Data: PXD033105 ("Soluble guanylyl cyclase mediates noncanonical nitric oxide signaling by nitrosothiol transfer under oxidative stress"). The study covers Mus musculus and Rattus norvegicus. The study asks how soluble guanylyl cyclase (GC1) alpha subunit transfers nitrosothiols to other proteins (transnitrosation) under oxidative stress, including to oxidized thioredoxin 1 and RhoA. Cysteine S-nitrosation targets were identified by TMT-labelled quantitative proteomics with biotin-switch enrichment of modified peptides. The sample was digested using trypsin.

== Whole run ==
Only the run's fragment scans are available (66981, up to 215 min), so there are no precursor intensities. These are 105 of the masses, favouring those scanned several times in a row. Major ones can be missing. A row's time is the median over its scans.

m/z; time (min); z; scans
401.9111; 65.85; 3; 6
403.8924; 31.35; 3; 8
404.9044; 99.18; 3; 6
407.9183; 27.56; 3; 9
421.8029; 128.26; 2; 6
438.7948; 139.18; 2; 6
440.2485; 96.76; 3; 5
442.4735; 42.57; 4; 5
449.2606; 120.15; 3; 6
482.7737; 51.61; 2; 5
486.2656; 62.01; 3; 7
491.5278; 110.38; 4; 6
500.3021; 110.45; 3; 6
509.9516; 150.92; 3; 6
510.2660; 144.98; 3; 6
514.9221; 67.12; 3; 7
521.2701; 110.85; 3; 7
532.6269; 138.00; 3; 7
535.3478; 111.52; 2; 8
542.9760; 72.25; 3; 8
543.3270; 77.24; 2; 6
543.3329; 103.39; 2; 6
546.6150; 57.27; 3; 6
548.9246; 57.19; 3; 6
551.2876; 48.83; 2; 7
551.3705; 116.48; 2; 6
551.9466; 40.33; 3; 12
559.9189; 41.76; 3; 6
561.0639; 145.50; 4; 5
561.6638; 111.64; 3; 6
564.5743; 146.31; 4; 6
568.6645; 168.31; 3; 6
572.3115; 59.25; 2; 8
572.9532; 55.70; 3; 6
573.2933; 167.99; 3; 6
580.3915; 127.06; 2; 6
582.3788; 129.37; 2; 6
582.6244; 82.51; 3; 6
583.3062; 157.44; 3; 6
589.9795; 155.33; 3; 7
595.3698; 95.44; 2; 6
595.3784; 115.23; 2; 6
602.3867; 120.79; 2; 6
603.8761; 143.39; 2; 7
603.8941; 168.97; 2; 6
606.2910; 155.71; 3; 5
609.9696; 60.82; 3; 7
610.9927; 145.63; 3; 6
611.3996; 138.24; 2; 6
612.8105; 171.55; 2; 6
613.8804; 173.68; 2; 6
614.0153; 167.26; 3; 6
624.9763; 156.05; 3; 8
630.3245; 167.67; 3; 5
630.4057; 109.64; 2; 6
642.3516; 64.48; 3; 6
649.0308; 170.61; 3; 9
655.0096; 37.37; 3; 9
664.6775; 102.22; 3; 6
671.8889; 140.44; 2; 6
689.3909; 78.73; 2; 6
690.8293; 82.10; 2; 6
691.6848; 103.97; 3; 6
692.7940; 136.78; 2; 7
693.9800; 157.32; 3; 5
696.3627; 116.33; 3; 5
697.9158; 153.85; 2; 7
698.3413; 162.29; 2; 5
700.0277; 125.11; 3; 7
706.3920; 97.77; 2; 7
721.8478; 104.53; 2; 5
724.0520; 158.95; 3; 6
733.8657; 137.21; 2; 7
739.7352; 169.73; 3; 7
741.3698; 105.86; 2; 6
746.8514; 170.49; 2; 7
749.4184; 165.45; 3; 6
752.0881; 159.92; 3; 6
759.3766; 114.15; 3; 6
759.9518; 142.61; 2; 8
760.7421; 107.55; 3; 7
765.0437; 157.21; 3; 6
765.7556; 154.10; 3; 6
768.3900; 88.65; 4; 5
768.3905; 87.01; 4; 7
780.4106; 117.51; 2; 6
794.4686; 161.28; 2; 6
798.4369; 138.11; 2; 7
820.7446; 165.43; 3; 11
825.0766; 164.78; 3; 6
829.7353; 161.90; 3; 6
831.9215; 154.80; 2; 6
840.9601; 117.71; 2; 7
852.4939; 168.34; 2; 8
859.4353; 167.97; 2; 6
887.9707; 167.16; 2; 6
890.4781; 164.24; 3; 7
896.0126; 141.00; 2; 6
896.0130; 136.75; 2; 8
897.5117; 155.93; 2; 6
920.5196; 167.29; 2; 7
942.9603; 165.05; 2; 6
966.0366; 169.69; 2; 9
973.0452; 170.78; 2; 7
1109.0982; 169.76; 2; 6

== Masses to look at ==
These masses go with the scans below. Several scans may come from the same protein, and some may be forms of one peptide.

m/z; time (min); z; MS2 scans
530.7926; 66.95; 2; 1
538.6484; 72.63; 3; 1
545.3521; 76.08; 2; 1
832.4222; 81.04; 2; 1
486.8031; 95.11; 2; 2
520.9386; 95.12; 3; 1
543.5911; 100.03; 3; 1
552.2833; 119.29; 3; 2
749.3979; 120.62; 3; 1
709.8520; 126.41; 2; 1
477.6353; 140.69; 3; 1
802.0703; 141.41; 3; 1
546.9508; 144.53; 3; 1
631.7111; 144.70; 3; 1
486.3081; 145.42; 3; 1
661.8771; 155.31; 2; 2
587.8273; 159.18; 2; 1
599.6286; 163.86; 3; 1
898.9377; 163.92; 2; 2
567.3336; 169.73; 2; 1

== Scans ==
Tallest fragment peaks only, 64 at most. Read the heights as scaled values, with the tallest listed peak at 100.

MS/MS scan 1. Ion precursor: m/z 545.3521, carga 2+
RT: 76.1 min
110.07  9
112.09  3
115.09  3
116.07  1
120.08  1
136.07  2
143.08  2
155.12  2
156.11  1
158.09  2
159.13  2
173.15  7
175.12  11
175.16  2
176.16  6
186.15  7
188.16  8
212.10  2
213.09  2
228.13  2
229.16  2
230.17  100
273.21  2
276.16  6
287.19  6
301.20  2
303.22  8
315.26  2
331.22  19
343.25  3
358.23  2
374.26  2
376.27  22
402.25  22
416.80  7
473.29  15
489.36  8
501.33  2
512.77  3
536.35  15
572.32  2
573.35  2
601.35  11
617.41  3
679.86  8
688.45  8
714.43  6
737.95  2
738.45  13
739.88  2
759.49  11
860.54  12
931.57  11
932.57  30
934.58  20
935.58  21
Fragment matches:
m/z 376.27: y1+ +K[TMT6plex]
m/z 489.36: y2+ +I
m/z 617.41: y4+ +GA
m/z 688.45: y5+ +A
m/z 759.49: y6+ +A
m/z 331.22: b1+ +[TMT6plex]-T
m/z 402.25: b2+ +A
m/z 473.29: b3+ +A
m/z 601.35: b5+ +GA
m/z 714.43: b6+ +I
m/z 303.22: a1+
m/z 374.26: a2+
m/z 573.35: a5+
m/z 536.35: prec-H2O++
m/z 230.17: whole tag
Sequence: [TMT6plex]-TAAGAIK[TMT6plex] (fairly confident, 95%)
Protein: Amino acid permease/ SLC12A domain-containing protein (Slc12a5, Q3TMR9, Mus musculus)

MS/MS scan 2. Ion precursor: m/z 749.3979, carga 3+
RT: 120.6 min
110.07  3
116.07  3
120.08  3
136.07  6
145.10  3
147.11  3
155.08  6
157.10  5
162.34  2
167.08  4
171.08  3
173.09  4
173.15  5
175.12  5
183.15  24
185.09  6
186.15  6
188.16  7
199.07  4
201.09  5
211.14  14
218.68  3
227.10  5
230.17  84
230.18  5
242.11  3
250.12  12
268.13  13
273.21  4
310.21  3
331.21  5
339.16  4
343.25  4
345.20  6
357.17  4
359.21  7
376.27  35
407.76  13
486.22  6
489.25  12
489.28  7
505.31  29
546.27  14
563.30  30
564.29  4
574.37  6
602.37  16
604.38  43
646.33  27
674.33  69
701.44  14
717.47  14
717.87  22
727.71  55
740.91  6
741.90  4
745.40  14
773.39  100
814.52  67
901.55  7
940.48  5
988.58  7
Fragment matches:
m/z 376.27: y1+ +K[TMT6plex]
m/z 505.31: y2+ +E
m/z 604.38: y3+ +V
m/z 717.47: y4+ +I
m/z 814.52: y5+ +P
m/z 407.76: y5++
m/z 901.55: y6+ +S
m/z 988.58: y7+ +S
m/z 345.20: b1+ +[TMT6plex]-D
m/z 489.25: b3+ +GS
m/z 546.27: b4+ +G
m/z 674.33: b5+ +Q
m/z 773.39: b6+ +V
m/z 646.33: a5+
m/z 745.40: a6+
m/z 145.10: TA-CO internal
m/z 155.08: TA-H2O internal
m/z 157.10: PS-CO internal
m/z 167.08: PS-H2O internal
m/z 173.09: TA internal
m/z 183.15: PI-CO internal
m/z 185.09: PS internal
m/z 201.09: AE internal
m/z 211.14: PI internal
m/z 310.21: PIV internal
m/z 357.17: PSTA internal
m/z 486.22: PSTAE internal
m/z 230.17: whole tag
Sequence: [TMT6plex]-DGSGQVPSTAESSPIVEK[TMT6plex] (confident, 99%)
Protein: Chloride channel CLIC-like protein 1 (Clcc1, Q9WU61, Rattus norvegicus)

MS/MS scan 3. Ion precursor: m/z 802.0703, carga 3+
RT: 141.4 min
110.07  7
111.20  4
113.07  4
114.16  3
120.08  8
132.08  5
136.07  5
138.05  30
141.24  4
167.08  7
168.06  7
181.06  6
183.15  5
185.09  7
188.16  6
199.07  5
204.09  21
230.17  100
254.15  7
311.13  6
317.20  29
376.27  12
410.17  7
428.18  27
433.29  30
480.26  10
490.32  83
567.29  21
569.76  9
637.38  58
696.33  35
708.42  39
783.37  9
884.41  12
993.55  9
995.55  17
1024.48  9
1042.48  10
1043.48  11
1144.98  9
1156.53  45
Fragment matches:
m/z 376.27: y1+ +K[TMT6plex]
m/z 433.29: y2+ +G
m/z 490.32: y3+ +G
m/z 637.38: y4+ +F
m/z 708.42: y5+ +A
m/z 993.55: y8+ +GDL
m/z 317.20: b1+ +[TMT6plex]-S
m/z 480.26: b2+ +Y
m/z 567.29: b3+ +S
m/z 696.33: b4+ +E
m/z 783.37: b5+ +S
m/z 884.41: b6+ +T
m/z 1042.48: b8+ +GT
m/z 1156.53: b9+ +N
m/z 1024.48: b8-H2O+
m/z 167.08: PS-H2O internal
m/z 185.09: PS internal
m/z 428.18: PSAGD internal
m/z 120.08: imm F
m/z 136.07: imm Y
m/z 230.17: whole tag
m/z 1043.48: b8+ isotope
Sequence: [TMT6plex]-SYSESTGTNPSAGDLAFGGK[TMT6plex] (confident, 99%)
Protein: Axin-1 (Axin1, O70239, Rattus norvegicus)

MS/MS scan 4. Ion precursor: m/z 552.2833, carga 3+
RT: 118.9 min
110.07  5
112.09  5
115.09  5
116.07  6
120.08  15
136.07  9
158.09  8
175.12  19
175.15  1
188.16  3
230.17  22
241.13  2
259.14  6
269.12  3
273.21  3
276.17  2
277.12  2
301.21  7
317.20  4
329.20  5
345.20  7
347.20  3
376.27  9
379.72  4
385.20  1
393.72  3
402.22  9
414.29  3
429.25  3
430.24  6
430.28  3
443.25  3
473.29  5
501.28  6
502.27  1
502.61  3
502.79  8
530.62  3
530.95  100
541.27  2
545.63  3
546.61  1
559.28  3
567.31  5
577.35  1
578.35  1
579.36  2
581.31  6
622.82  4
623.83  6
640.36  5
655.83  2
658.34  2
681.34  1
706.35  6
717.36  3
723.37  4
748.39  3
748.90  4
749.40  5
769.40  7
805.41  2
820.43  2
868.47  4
Fragment matches:
m/z 175.12: y1+ +R
m/z 276.17: y2+ +T
m/z 347.20: y3+ +A
m/z 655.83: y11++
m/z 345.20: b1+ +[TMT6plex]-D
m/z 402.22: b2+ +G
m/z 501.28: b3+ +V
m/z 329.20: b4++ +R
m/z 393.72: b5++ +E
m/z 443.25: b6++ +V
m/z 581.31: b8++ +FE
m/z 158.09: y1-NH3+
m/z 259.14: y2-NH3+
m/z 430.24: y4-CH4SO+
m/z 559.28: y5-CH4SO+
m/z 706.35: y6-CH4SO+
m/z 805.41: y7-CH4SO+
m/z 623.83: y11-CH4SO++
m/z 640.36: b4-NH3+
m/z 769.40: b5-NH3+
m/z 385.20: b5-NH3++
m/z 868.47: b6-NH3+
m/z 681.34: b10-H2O++
m/z 317.20: a1+
m/z 473.29: a3+
m/z 530.95: prec-CH4SO+++
m/z 546.61: prec-NH3+++
m/z 112.09: imm R-NH3
m/z 120.08: imm F
m/z 230.17: whole tag
Sequence: [TMT6plex]-DGVREVFEM[Oxidation]ATR (confident, 99%)
Protein: Transforming protein RhoA (Rhoa, P61589, Rattus norvegicus)

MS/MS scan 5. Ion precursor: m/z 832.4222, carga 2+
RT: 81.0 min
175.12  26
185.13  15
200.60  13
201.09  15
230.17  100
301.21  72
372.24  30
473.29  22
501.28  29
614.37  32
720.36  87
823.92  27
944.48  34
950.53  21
Fragment matches:
m/z 175.12: y1+ +R
m/z 720.36: y7+
m/z 301.21: b1+ +[TMT6plex]-A
m/z 372.24: b2+ +A
m/z 501.28: b3+ +E
m/z 614.37: b4+ +L
m/z 944.48: b8+
m/z 473.29: a3+
m/z 185.13: LA internal
m/z 201.09: AE internal
m/z 230.17: whole tag
Sequence: [TMT6plex]-AAELASGDSANVSSR (tentative, 45%) / [TMT6plex]-AAEIASGDSANVSSR (tentative, 45%)
These differ only by I and L, which have the same mass.
Protein: Phosphatidylinositol 4,5-bisphosphate 3-kinase catalytic subunit beta isoform (Pik3cb, Q9Z1L0, Rattus norvegicus)

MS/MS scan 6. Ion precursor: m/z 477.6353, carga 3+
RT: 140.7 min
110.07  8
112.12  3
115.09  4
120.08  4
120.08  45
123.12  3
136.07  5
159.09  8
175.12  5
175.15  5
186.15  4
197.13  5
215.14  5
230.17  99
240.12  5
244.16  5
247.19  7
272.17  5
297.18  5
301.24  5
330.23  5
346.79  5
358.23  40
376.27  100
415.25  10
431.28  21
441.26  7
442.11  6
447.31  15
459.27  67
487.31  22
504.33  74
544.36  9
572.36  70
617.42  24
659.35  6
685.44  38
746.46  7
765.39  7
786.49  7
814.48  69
Fragment matches:
m/z 376.27: y1+ +K[TMT6plex]
m/z 504.33: y2+ +Q
m/z 617.42: y3+ +I
m/z 746.46: y4+ +E
m/z 358.23: b1+ +[TMT6plex]-Q
m/z 459.27: b2+ +T
m/z 572.36: b3+ +L
m/z 685.44: b4+ +L
m/z 814.48: b5+ +E
m/z 487.31: y2-NH3+
m/z 244.16: y2-NH3++
m/z 441.26: b2-H2O+
m/z 330.23: a1+
m/z 431.28: a2+
m/z 544.36: a3+
m/z 786.49: a5+
m/z 197.13: TL-H2O internal
m/z 215.14: TL internal
m/z 230.17: whole tag
Sequence: [TMT6plex]-QTLLEIQK[TMT6plex] (confident, 99%)
Protein: Chloride channel CLIC-like protein 1 (Clcc1, Q9WU61, Rattus norvegicus)

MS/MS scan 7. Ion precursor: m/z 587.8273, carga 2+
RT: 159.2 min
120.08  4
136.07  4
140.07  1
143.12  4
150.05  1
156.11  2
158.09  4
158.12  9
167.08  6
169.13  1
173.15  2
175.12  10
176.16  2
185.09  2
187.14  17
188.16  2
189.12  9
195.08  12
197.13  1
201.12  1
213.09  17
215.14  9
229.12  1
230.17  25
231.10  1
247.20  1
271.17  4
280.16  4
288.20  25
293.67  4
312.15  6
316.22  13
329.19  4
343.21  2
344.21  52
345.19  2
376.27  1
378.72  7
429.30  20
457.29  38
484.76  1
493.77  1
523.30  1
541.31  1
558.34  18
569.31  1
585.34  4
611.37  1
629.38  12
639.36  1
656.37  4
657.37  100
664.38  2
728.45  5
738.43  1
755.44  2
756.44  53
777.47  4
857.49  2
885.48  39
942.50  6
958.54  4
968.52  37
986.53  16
Fragment matches: -
Sequence: unidentified

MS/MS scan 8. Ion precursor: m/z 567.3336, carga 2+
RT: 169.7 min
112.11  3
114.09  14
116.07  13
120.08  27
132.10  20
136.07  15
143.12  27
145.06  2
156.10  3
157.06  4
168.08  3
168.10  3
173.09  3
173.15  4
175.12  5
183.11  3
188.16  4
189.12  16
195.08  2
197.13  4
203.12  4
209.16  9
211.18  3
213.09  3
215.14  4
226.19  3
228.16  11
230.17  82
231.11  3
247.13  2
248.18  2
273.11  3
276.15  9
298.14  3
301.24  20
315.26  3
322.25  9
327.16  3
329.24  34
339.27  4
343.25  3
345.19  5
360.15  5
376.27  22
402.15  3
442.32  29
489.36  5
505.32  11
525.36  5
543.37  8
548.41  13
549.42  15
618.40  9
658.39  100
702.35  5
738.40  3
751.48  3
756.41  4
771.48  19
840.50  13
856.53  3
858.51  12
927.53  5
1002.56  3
Fragment matches:
m/z 132.10: y1+ +I
m/z 189.12: y2+ +G
m/z 276.15: y3+ +S
m/z 329.24: b1+ +[TMT6plex]-V
m/z 442.32: b2+ +I
m/z 543.37: b3+ +T
m/z 658.39: b4+ +D
m/z 771.48: b5+ +L
m/z 858.51: b6+ +S
m/z 1002.56: b8+ +SG
m/z 114.09: y1-H2O+
m/z 525.36: b3-H2O+
m/z 840.50: b6-H2O+
m/z 927.53: b7-H2O+
m/z 301.24: a1+
m/z 145.06: SG internal
m/z 197.13: IT-H2O internal
m/z 215.14: IT internal
m/z 230.17: whole tag
Sequence: [TMT6plex]-VITDLSSGI (confident, 99%)
Protein: CMP-N-acetylneuraminate-beta-1,4-galactoside alpha-2,3-sialyltransferase (St3gal3, Q02734, Rattus norvegicus)

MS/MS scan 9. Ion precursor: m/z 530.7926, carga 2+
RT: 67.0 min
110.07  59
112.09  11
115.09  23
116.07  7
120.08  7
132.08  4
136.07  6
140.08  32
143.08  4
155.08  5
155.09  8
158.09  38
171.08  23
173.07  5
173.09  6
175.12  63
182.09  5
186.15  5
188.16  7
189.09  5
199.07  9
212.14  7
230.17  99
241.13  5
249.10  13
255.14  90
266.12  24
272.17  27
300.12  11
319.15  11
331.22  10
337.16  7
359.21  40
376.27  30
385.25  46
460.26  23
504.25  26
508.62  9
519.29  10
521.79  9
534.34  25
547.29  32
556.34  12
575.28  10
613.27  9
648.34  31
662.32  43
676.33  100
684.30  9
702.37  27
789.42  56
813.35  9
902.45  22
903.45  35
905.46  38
Fragment matches:
m/z 175.12: y1+ +R
m/z 272.17: y2+ +P
m/z 385.25: y3+ +L
m/z 702.37: y6+ +TSE
m/z 359.21: b1+ +[TMT6plex]-E
m/z 460.26: b2+ +T
m/z 547.29: b3+ +S
m/z 676.33: b4+ +E
m/z 789.42: b5+ +L
m/z 158.09: y1-NH3+
m/z 255.14: y2-NH3+
m/z 331.22: a1+
m/z 519.29: a3+
m/z 648.34: a4+
m/z 521.79: prec-H2O++
m/z 171.08: TS-H2O internal
m/z 189.09: TS internal
m/z 112.09: imm R-NH3
m/z 230.17: whole tag
Sequence: [TMT6plex]-ETSELPR (confident, 99%)
Protein: Chloride channel CLIC-like protein 1 (Clcc1, Q9WU61, Rattus norvegicus)

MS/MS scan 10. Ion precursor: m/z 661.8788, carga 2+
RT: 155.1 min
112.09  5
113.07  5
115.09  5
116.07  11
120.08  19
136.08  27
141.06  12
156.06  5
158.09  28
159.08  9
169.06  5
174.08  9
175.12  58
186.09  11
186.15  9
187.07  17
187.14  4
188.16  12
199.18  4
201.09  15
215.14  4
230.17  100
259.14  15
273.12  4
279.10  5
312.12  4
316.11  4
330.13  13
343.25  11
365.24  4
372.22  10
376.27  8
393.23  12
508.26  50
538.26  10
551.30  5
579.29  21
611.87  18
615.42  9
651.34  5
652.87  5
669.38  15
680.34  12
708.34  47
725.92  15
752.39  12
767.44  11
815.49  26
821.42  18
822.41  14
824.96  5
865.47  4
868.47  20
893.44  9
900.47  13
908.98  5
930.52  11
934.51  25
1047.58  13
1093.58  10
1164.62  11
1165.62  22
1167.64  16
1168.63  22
Fragment matches:
m/z 175.12: y1+ +R
m/z 615.42: y5+
m/z 815.49: y7+ +AE
m/z 930.52: y8+ +D
m/z 393.23: b1+ +[TMT6plex]-Y
m/z 508.26: b2+ +D
m/z 579.29: b3+ +A
m/z 708.34: b4+ +E
m/z 821.42: b5+ +I
m/z 934.51: b6+ +L
m/z 1047.58: b7+ +L
m/z 158.09: y1-NH3+
m/z 259.14: y2-NH3+
m/z 372.22: y3-NH3+
m/z 365.24: a1+
m/z 551.30: a3+
m/z 680.34: a4+
m/z 652.87: prec-H2O++
m/z 159.08: DA-CO internal
m/z 187.07: DA internal
m/z 187.14: LT-CO internal
m/z 201.09: AE internal
m/z 215.14: LT internal
m/z 316.11: DAE internal
m/z 112.09: imm R-NH3
m/z 136.08: imm Y
m/z 230.17: whole tag
Sequence: [TMT6plex]-YDAEILLTR (confident, 99%)
Protein: Chloride channel CLIC-like protein 1 (Clcc1, Q9WU61, Rattus norvegicus)

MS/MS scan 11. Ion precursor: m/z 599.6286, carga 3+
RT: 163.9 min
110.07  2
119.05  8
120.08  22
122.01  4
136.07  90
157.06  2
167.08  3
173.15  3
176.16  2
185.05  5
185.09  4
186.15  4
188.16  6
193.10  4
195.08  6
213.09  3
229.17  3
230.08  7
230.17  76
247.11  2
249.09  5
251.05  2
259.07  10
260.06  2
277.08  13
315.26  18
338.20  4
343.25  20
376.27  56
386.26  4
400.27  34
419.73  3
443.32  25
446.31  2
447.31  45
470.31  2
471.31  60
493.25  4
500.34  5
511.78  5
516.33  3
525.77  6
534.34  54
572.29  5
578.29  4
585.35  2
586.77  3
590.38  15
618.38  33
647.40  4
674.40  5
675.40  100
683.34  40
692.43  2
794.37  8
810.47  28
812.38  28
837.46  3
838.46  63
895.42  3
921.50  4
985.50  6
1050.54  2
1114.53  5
Fragment matches:
m/z 376.27: y1+ +K[TMT6plex]
m/z 447.31: y2+ +A
m/z 534.34: y3+ +S
m/z 683.34: y4+ +C[Methylthio]
m/z 812.38: y5+ +E
m/z 343.25: b1+ +[TMT6plex]-I
m/z 400.27: b2+ +G
m/z 471.31: b3+ +A
m/z 618.38: b4+ +F
m/z 675.40: b5+ +G
m/z 838.46: b6+ +Y
m/z 985.50: b7+ +M[Oxidation]
m/z 1114.53: b8+ +E
m/z 516.33: y3-H2O+
m/z 794.37: y5-H2O+
m/z 895.42: y6-CH4SO+
m/z 921.50: b7-CH4SO+
m/z 1050.54: b8-CH4SO+
m/z 315.26: a1+
m/z 443.32: a3+
m/z 590.38: a4+
m/z 647.40: a5+
m/z 810.47: a6+
m/z 578.29: prec-CH4SO+++
m/z 249.09: M[Oxidation]E-CO internal
m/z 259.07: M[Oxidation]E-H2O internal
m/z 277.08: M[Oxidation]E internal
m/z 120.08: imm F
m/z 136.07: imm Y
m/z 230.17: whole tag
Sequence: [TMT6plex]-IGAFGYM[Oxidation]EC[Methylthio]SAK[TMT6plex] (confident, 99%)
Protein: Transforming protein RhoA (Rhoa, P61589, Rattus norvegicus)

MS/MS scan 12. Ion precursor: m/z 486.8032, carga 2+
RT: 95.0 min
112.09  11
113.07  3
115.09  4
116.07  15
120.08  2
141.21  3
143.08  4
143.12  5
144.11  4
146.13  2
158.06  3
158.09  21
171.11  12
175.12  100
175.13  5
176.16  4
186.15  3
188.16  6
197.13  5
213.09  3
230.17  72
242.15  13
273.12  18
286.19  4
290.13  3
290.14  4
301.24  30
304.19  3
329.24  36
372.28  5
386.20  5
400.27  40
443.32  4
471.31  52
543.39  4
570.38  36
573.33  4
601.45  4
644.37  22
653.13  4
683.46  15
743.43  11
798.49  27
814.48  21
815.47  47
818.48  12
Fragment matches:
m/z 175.12: y1+ +R
m/z 290.14: y2+ +D
m/z 573.33: y5+ +AVI
m/z 644.37: y6+ +A
m/z 329.24: b1+ +[TMT6plex]-V
m/z 400.27: b2+ +A
m/z 471.31: b3+ +A
m/z 570.38: b4+ +V
m/z 683.46: b5+ +I
m/z 798.49: b6+ +D
m/z 158.09: y1-NH3+
m/z 273.12: y2-NH3+
m/z 386.20: y3-NH3+
m/z 301.24: a1+
m/z 372.28: a2+
m/z 443.32: a3+
m/z 115.09: AA-CO internal
m/z 143.08: AA internal
m/z 143.12: AV-CO internal
m/z 171.11: AV internal
m/z 242.15: AAV internal
m/z 112.09: imm R-NH3
m/z 230.17: whole tag
Sequence: [TMT6plex]-VAAVIDR (confident, 99%)
Protein: hyaluronoglucosaminidase (Cemip2, A0A0G2JZA7, Rattus norvegicus)

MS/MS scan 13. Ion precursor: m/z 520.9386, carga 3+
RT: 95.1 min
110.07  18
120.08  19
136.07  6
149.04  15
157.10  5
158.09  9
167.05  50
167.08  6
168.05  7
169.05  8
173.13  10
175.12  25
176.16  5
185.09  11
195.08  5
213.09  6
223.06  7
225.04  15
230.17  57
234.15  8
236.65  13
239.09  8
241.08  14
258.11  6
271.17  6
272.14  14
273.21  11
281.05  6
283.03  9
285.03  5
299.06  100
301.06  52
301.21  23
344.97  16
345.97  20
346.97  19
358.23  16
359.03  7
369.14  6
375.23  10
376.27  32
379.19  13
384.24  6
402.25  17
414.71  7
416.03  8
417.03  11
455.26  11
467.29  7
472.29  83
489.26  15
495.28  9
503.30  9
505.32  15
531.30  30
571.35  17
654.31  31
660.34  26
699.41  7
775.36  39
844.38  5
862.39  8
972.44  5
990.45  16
Fragment matches:
m/z 175.12: y1+ +R
m/z 375.23: y3+ +SI
m/z 472.29: y4+ +P
m/z 236.65: y4++
m/z 571.35: y5+ +V
m/z 699.41: y6+ +Q
m/z 301.21: b1+ +[TMT6plex]-A
m/z 402.25: b2+ +T
m/z 531.30: b3+ +E
m/z 660.34: b4+ +E
m/z 775.36: b5+ +D
m/z 862.39: b6+ +S
m/z 990.45: b7+ +Q
m/z 158.09: y1-NH3+
m/z 271.17: y2-NH3+
m/z 455.26: y4-NH3+
m/z 384.24: b2-H2O+
m/z 844.38: b6-H2O+
m/z 972.44: b7-H2O+
m/z 273.21: a1+
m/z 503.30: a3+
m/z 230.17: whole tag
Sequence: [TMT6plex]-ATEEDSQVPSIR (confident, 99%)
Protein: Polypeptide N-acetylgalactosaminyltransferase 1 (Galnt1, Q10473, Rattus norvegicus)

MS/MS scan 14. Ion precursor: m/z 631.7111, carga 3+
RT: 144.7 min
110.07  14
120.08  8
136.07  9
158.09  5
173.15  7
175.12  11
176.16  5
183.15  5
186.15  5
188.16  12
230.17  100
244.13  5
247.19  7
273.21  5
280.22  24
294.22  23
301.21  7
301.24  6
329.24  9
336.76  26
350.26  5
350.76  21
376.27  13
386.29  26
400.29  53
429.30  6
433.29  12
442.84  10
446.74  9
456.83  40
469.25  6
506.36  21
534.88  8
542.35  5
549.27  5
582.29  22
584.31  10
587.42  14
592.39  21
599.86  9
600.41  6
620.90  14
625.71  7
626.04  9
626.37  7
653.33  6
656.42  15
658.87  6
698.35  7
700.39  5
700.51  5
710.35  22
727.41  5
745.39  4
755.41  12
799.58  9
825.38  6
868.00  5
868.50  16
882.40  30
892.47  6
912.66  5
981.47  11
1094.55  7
Fragment matches:
m/z 376.27: y1+ +K[TMT6plex]
m/z 433.29: y2+ +G
m/z 582.29: y3+ +C[Methylthio]
m/z 653.33: y4+ +A
m/z 710.35: y5+ +G
m/z 825.38: y6+ +D
m/z 882.40: y7+ +G
m/z 981.47: y8+ +V
m/z 1094.55: y9+ +I
m/z 587.42: b1+ +[TMT6plex]-K[TMT6plex]
m/z 294.22: b1++
m/z 700.51: b2+ +L
m/z 350.76: b2++
m/z 799.58: b3+ +V
m/z 400.29: b3++
m/z 912.66: b4+ +I
m/z 456.83: b4++
m/z 506.36: b5++ +V
m/z 534.88: b6++ +G
m/z 592.39: b7++ +D
m/z 620.90: b8++ +G
m/z 656.42: b9++ +A
m/z 625.71: prec-H2O+++
m/z 626.04: prec-NH3+++
m/z 230.17: whole tag
Sequence: [TMT6plex]-K[TMT6plex]LVIVGDGAC[Methylthio]GK[TMT6plex] (confident, 99%)
Protein: Transforming protein RhoA (Rhoa, P61589, Rattus norvegicus) (or a close relative)

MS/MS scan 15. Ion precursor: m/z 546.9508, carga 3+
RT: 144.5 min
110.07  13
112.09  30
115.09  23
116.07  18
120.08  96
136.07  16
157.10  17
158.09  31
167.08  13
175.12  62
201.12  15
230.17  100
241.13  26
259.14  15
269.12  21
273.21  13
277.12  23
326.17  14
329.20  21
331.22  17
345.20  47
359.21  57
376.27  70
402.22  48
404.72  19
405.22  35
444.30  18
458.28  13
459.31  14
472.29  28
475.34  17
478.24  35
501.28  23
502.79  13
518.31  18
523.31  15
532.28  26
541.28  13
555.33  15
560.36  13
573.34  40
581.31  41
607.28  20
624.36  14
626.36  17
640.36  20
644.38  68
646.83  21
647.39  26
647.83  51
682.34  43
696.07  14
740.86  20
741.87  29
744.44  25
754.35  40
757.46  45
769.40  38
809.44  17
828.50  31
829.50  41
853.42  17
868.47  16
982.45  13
Relative to scan 4, the neutral mass is about 16.00 Da lighter. Shared peaks include scan 4's b1+, b2+, b3+, b4++, b8++ and y1+. Shifted by that mass, divided by the ion's charge: that scan's y11++ to 647.83.
Fragment matches:
m/z 175.12: y1+ +R
m/z 478.24: y4+ +MAT
m/z 607.28: y5+ +E
m/z 754.35: y6+ +F
m/z 853.42: y7+ +V
m/z 982.45: y8+ +E
m/z 647.83: y11++ +GVR
m/z 345.20: b1+ +[TMT6plex]-D
m/z 402.22: b2+ +G
m/z 501.28: b3+ +V
m/z 329.20: b4++ +R
m/z 581.31: b8++
m/z 646.83: b9++ +M
m/z 682.34: b10++ +A
m/z 158.09: y1-NH3+
m/z 259.14: y2-NH3+
m/z 640.36: b4-NH3+
m/z 769.40: b5-NH3+
m/z 868.47: b6-NH3+
m/z 541.28: prec-NH3+++
m/z 112.09: imm R-NH3
m/z 120.08: imm F
m/z 230.17: whole tag
Sequence: [TMT6plex]-DGVREVFEMATR (confident, 99%)
Protein: Transforming protein RhoA (Rhoa, P61589, Rattus norvegicus)
Probable second peptide in the scan: [TMT6plex]-EITALAPSTM[Oxidation]K[TMT6plex] [z=3] - y1+ 376.27, b2+ 472.29, y2+ 523.31, b3+ 573.34, y3+ 624.36, b4+ 644.38, b5+ 757.46, b6+ 828.50

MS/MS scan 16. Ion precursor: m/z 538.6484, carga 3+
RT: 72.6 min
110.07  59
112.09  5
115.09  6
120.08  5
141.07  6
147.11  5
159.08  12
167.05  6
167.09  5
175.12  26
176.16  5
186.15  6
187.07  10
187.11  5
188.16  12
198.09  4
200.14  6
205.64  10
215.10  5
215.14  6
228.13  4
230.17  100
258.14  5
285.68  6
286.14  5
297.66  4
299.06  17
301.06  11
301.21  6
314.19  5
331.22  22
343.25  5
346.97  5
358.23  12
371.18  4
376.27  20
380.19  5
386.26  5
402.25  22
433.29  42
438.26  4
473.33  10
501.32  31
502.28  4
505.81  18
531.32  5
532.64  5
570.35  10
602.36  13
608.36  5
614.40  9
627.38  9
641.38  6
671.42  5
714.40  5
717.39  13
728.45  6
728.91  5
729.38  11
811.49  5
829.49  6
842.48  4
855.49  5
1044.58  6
Fragment matches:
m/z 376.27: y1+ +K[TMT6plex]
m/z 433.29: y2+ +G
m/z 570.35: y3+ +H
m/z 285.68: y3++
m/z 627.38: y4+ +G
m/z 314.19: y4++
m/z 714.40: y5+ +S
m/z 331.22: b1+ +[TMT6plex]-T
m/z 402.25: b2+ +A
m/z 501.32: b3+ +V
m/z 614.40: b4+ +L
m/z 671.42: b5+ +G
m/z 728.45: b6+ +G
m/z 829.49: b7+ +T
m/z 1044.58: b10+ +ASG
m/z 811.49: b7-H2O+
m/z 473.33: a3+
m/z 532.64: prec-H2O+++
m/z 228.13: LGG internal
m/z 110.07: imm H
m/z 230.17: whole tag
Sequence: [TMT6plex]-TAVLGGTASGHGK[TMT6plex] (confident, 99%)
Protein: Axin-1 (Axin1, O70239, Rattus norvegicus)

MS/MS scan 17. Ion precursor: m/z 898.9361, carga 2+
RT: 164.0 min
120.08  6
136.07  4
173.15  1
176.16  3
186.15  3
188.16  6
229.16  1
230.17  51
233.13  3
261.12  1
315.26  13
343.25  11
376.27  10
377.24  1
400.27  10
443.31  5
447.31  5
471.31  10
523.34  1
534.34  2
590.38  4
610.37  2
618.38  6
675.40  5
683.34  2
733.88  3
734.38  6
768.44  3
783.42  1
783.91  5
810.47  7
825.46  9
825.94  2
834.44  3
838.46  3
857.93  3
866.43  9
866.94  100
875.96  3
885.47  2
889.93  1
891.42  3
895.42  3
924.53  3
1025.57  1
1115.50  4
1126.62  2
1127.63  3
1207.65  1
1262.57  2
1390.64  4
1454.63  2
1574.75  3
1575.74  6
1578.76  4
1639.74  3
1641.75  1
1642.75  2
Same neutral mass as scan 11, in a different charge state and at about the same time. The peaks in common include that scan's b3+, b4+, b5+, b6+, y1+, y2+, y3+ and y4+.
Fragment matches:
m/z 376.27: y1+ +K[TMT6plex]
m/z 447.31: y2+ +A
m/z 534.34: y3+ +S
m/z 683.34: y4+ +C[Methylthio]
m/z 1454.63: y11+
m/z 343.25: b1+ +[TMT6plex]-I
m/z 400.27: b2+ +G
m/z 471.31: b3+ +A
m/z 618.38: b4+ +F
m/z 675.40: b5+ +G
m/z 838.46: b6+ +Y
m/z 895.42: y6-CH4SO+
m/z 1115.50: y8-CH4SO+
m/z 1262.57: y9-CH4SO+
m/z 315.26: a1+
m/z 443.31: a3+
m/z 590.38: a4+
m/z 810.47: a6+
m/z 866.94: prec-CH4SO++
m/z 889.93: prec-H2O++
m/z 120.08: imm F
m/z 136.07: imm Y
m/z 230.17: whole tag
Sequence: [TMT6plex]-IGAFGYM[Oxidation]EC[Methylthio]SAK[TMT6plex] (confident, 99%)
Protein: Transforming protein RhoA (Rhoa, P61589, Rattus norvegicus)
Probable second peptide in the scan: [TMT6plex]-FRPSFPASSPYVTTVGGTSFK[TMT6plex] [z=3] - y2+ 523.34, y3+ 610.37, y5+ 768.44, y6+ 825.46, y7+ 924.53, y8+ 1025.57, y9+ 1126.62

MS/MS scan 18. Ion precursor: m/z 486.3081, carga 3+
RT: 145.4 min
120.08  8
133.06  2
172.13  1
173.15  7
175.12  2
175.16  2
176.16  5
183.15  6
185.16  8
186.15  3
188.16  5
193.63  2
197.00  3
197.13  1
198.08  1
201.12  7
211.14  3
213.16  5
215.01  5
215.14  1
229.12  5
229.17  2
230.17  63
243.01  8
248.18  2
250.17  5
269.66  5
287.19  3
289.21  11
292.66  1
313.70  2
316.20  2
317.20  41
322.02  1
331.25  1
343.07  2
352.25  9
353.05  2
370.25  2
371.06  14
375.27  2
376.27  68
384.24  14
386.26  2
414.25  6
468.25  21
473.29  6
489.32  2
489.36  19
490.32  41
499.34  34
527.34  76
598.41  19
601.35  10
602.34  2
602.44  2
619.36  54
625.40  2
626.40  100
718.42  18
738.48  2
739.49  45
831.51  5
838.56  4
Fragment matches:
m/z 376.27: y1+ +K[TMT6plex]
m/z 490.32: y2+ +N
m/z 619.36: y3+ +E
m/z 718.42: y4+ +V
m/z 831.51: y5+ +L
m/z 317.20: b1+ +[TMT6plex]-S
m/z 414.25: b2+ +P
m/z 527.34: b3+ +I
m/z 626.40: b4+ +V
m/z 739.49: b5+ +L
m/z 838.56: b6+ +V
m/z 473.29: y2-NH3+
m/z 601.35: y3-H2O+
m/z 289.21: a1+
m/z 386.26: a2+
m/z 499.34: a3+
m/z 598.41: a4+
m/z 183.15: PI-CO internal
m/z 185.16: IV-CO internal
m/z 201.12: VE-CO internal
m/z 211.14: PI internal
m/z 213.16: IV internal
m/z 229.12: VE internal
m/z 230.17: whole tag
Sequence: [TMT6plex]-SPIVLVENK[TMT6plex] (confident, 99%)
Protein: Protein prenyltransferase alpha subunit repeat containing 1 (Ptar1, D3ZWG9, Rattus norvegicus)

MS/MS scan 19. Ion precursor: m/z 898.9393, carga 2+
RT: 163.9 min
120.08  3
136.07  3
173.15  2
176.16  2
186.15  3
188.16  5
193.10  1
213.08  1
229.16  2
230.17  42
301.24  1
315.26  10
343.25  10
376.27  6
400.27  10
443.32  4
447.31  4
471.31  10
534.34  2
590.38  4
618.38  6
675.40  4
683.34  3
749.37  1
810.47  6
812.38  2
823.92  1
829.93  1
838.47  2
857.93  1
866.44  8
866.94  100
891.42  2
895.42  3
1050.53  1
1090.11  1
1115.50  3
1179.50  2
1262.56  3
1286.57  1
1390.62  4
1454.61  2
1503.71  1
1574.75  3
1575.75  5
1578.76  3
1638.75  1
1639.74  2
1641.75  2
Same neutral mass as scan 11, in a different charge state and at about the same time. Shared peaks include scan 11's b4+, b5+, b6+, y1+, y2+, y3+, y4+ and y5+.
Fragment matches:
m/z 376.27: y1+ +K[TMT6plex]
m/z 447.31: y2+ +A
m/z 534.34: y3+ +S
m/z 683.34: y4+ +C[Methylthio]
m/z 812.38: y5+ +E
m/z 1179.50: y8+ +GYM[Oxidation]
m/z 1454.61: y11+ +GAF
m/z 343.25: b1+ +[TMT6plex]-I
m/z 400.27: b2+ +G
m/z 471.31: b3+ +A
m/z 618.38: b4+ +F
m/z 675.40: b5+ +G
m/z 838.47: b6+ +Y
m/z 895.42: y6-CH4SO+
m/z 1115.50: y8-CH4SO+
m/z 1262.56: y9-CH4SO+
m/z 1390.62: y11-CH4SO+
m/z 1050.53: b8-CH4SO+
m/z 1286.57: b10-CH4SO+
m/z 315.26: a1+
m/z 443.32: a3+
m/z 590.38: a4+
m/z 810.47: a6+
m/z 866.94: prec-CH4SO++
m/z 120.08: imm F
m/z 136.07: imm Y
m/z 230.17: whole tag
Sequence: [TMT6plex]-IGAFGYM[Oxidation]EC[Methylthio]SAK[TMT6plex] (confident, 99%)
Protein: Transforming protein RhoA (Rhoa, P61589, Rattus norvegicus)

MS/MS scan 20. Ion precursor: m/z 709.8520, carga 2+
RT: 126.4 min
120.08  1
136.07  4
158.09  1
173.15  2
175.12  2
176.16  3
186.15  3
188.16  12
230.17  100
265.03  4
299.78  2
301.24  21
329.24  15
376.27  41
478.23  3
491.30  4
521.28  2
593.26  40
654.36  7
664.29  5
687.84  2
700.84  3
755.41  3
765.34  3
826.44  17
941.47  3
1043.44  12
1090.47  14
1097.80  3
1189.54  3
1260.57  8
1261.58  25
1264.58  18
Fragment matches:
m/z 376.27: y1+ +K[TMT6plex]
m/z 491.30: y2+ +D
m/z 654.36: y3+ +Y
m/z 755.41: y4+ +T
m/z 826.44: y5+ +A
m/z 941.47: y6+ +D
m/z 1090.47: y7+ +C[Methylthio]
m/z 329.24: b1+ +[TMT6plex]-V
m/z 478.23: b2+ +C[Methylthio]
m/z 593.26: b3+ +D
m/z 664.29: b4+ +A
m/z 765.34: b5+ +T
m/z 1043.44: b7+ +YD
m/z 301.24: a1+
m/z 700.84: prec-H2O++
m/z 265.03: C[Methylthio]D internal
m/z 136.07: imm Y
m/z 230.17: whole tag
Sequence: [TMT6plex]-VC[Methylthio]DATYDK[TMT6plex] (confident, 99%)
Protein: Protein tyrosine phosphatase type IVA 2 (Ptp4a2, Q6P9X4, Rattus norvegicus)

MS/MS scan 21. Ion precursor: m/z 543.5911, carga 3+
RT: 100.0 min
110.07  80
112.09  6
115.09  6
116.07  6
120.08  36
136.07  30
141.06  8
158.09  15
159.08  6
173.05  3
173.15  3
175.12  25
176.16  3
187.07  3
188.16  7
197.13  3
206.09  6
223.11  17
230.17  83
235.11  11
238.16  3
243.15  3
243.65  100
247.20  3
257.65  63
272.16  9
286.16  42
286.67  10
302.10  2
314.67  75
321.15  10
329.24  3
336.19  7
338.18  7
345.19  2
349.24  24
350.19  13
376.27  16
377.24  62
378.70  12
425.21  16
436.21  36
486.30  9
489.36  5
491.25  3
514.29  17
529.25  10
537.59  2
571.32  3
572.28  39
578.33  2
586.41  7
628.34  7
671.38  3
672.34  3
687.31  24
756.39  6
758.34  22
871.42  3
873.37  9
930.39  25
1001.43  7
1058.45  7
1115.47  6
Fragment matches:
m/z 175.12: y1+ +R
m/z 338.18: y2+ +Y
m/z 425.21: y3+ +S
m/z 572.28: y4+ +F
m/z 687.31: y5+ +D
m/z 758.34: y6+ +A
m/z 873.37: y7+ +D
m/z 930.39: y8+ +G
m/z 1001.43: y9+ +A
m/z 1058.45: y10+ +G
m/z 1115.47: y11+ +G
m/z 377.24: b1+ +[TMT6plex]-F
m/z 514.29: b2+ +H
m/z 257.65: b2++
m/z 571.32: b3+ +G
m/z 286.16: b3++
m/z 628.34: b4+ +G
m/z 314.67: b4++
m/z 350.19: b5++ +A
m/z 756.39: b6+ +G
m/z 378.70: b6++
m/z 871.42: b7+ +D
m/z 436.21: b7++
m/z 529.25: b9++ +AD
m/z 158.09: y1-NH3+
m/z 321.15: y2-NH3+
m/z 349.24: a1+
m/z 486.30: a2+
m/z 537.59: prec-H2O+++
m/z 159.08: DA-CO internal
m/z 173.05: GD internal
m/z 187.07: DA internal
m/z 235.11: FS internal
m/z 302.10: DAD internal
m/z 110.07: imm H
m/z 112.09: imm R-NH3
m/z 120.08: imm F
m/z 136.07: imm Y
m/z 230.17: whole tag
Sequence: [TMT6plex]-FHGGAGDADFSYR (confident, 99%)
Protein: Chloride channel CLIC-like protein 1 (Clcc1, Q9WU61, Rattus norvegicus)

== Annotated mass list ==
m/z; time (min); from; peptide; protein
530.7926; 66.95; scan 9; [TMT6plex]-ETSELPR; Clcc1
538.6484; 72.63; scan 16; [TMT6plex]-TAVLGGTASGHGK[TMT6plex]; Axin1
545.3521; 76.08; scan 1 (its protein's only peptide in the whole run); [TMT6plex]-TAAGAIK[TMT6plex]; Slc12a5 (rests on one peptide)
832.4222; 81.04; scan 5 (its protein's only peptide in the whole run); [TMT6plex]-AAELASGDSANVSSR (I or L uncertain); Pik3cb (rests on one peptide)
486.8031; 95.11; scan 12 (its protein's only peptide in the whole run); [TMT6plex]-VAAVIDR; Cemip2 (rests on one peptide)
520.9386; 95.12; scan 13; [TMT6plex]-ATEEDSQVPSIR; Galnt1
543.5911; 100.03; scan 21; [TMT6plex]-FHGGAGDADFSYR; Clcc1
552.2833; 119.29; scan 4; [TMT6plex]-DGVREVFEM[Oxidation]ATR; Rhoa
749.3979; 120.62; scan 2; [TMT6plex]-DGSGQVPSTAESSPIVEK[TMT6plex]; Clcc1
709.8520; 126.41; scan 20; [TMT6plex]-VC[Methylthio]DATYDK[TMT6plex]; Ptp4a2
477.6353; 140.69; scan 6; [TMT6plex]-QTLLEIQK[TMT6plex]; Clcc1
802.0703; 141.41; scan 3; [TMT6plex]-SYSESTGTNPSAGDLAFGGK[TMT6plex]; Axin1
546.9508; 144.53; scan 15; [TMT6plex]-DGVREVFEMATR; Rhoa
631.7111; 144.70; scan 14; [TMT6plex]-K[TMT6plex]LVIVGDGAC[Methylthio]GK[TMT6plex]; Rhoa (or a close relative)
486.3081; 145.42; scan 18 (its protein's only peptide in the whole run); [TMT6plex]-SPIVLVENK[TMT6plex]; Ptar1 (rests on one peptide)
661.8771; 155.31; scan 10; [TMT6plex]-YDAEILLTR; Clcc1
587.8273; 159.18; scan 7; unknown; -
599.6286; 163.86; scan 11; [TMT6plex]-IGAFGYM[Oxidation]EC[Methylthio]SAK[TMT6plex]; Rhoa
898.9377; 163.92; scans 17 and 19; [TMT6plex]-IGAFGYM[Oxidation]EC[Methylthio]SAK[TMT6plex]; Rhoa
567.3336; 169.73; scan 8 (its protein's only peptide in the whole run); [TMT6plex]-VITDLSSGI; St3gal3 (rests on one peptide)

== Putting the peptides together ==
- Scans 2, 6, 9, 10 and 21: 5 peptides of Chloride channel CLIC-like protein 1 (Clcc1, Q9WU61, Rattus norvegicus). These scans cover residues 123-139, 389-401, 473-479 and 492-509 of its 541 residues.
- Scans 3 and 16: 2 peptides of Axin-1 (Axin1, O70239, Rattus norvegicus). These scans cover residues 501-513 and 574-593 of its 827 residues.
- Scans 4, 11, 14, 15, 17 and 19: 3 peptides of Transforming protein RhoA (Rhoa, P61589, Rattus norvegicus). These scans cover residues 7-18, 151-162 and 165-176 of its 193 residues. 1 of the peptides could also come from a close relative.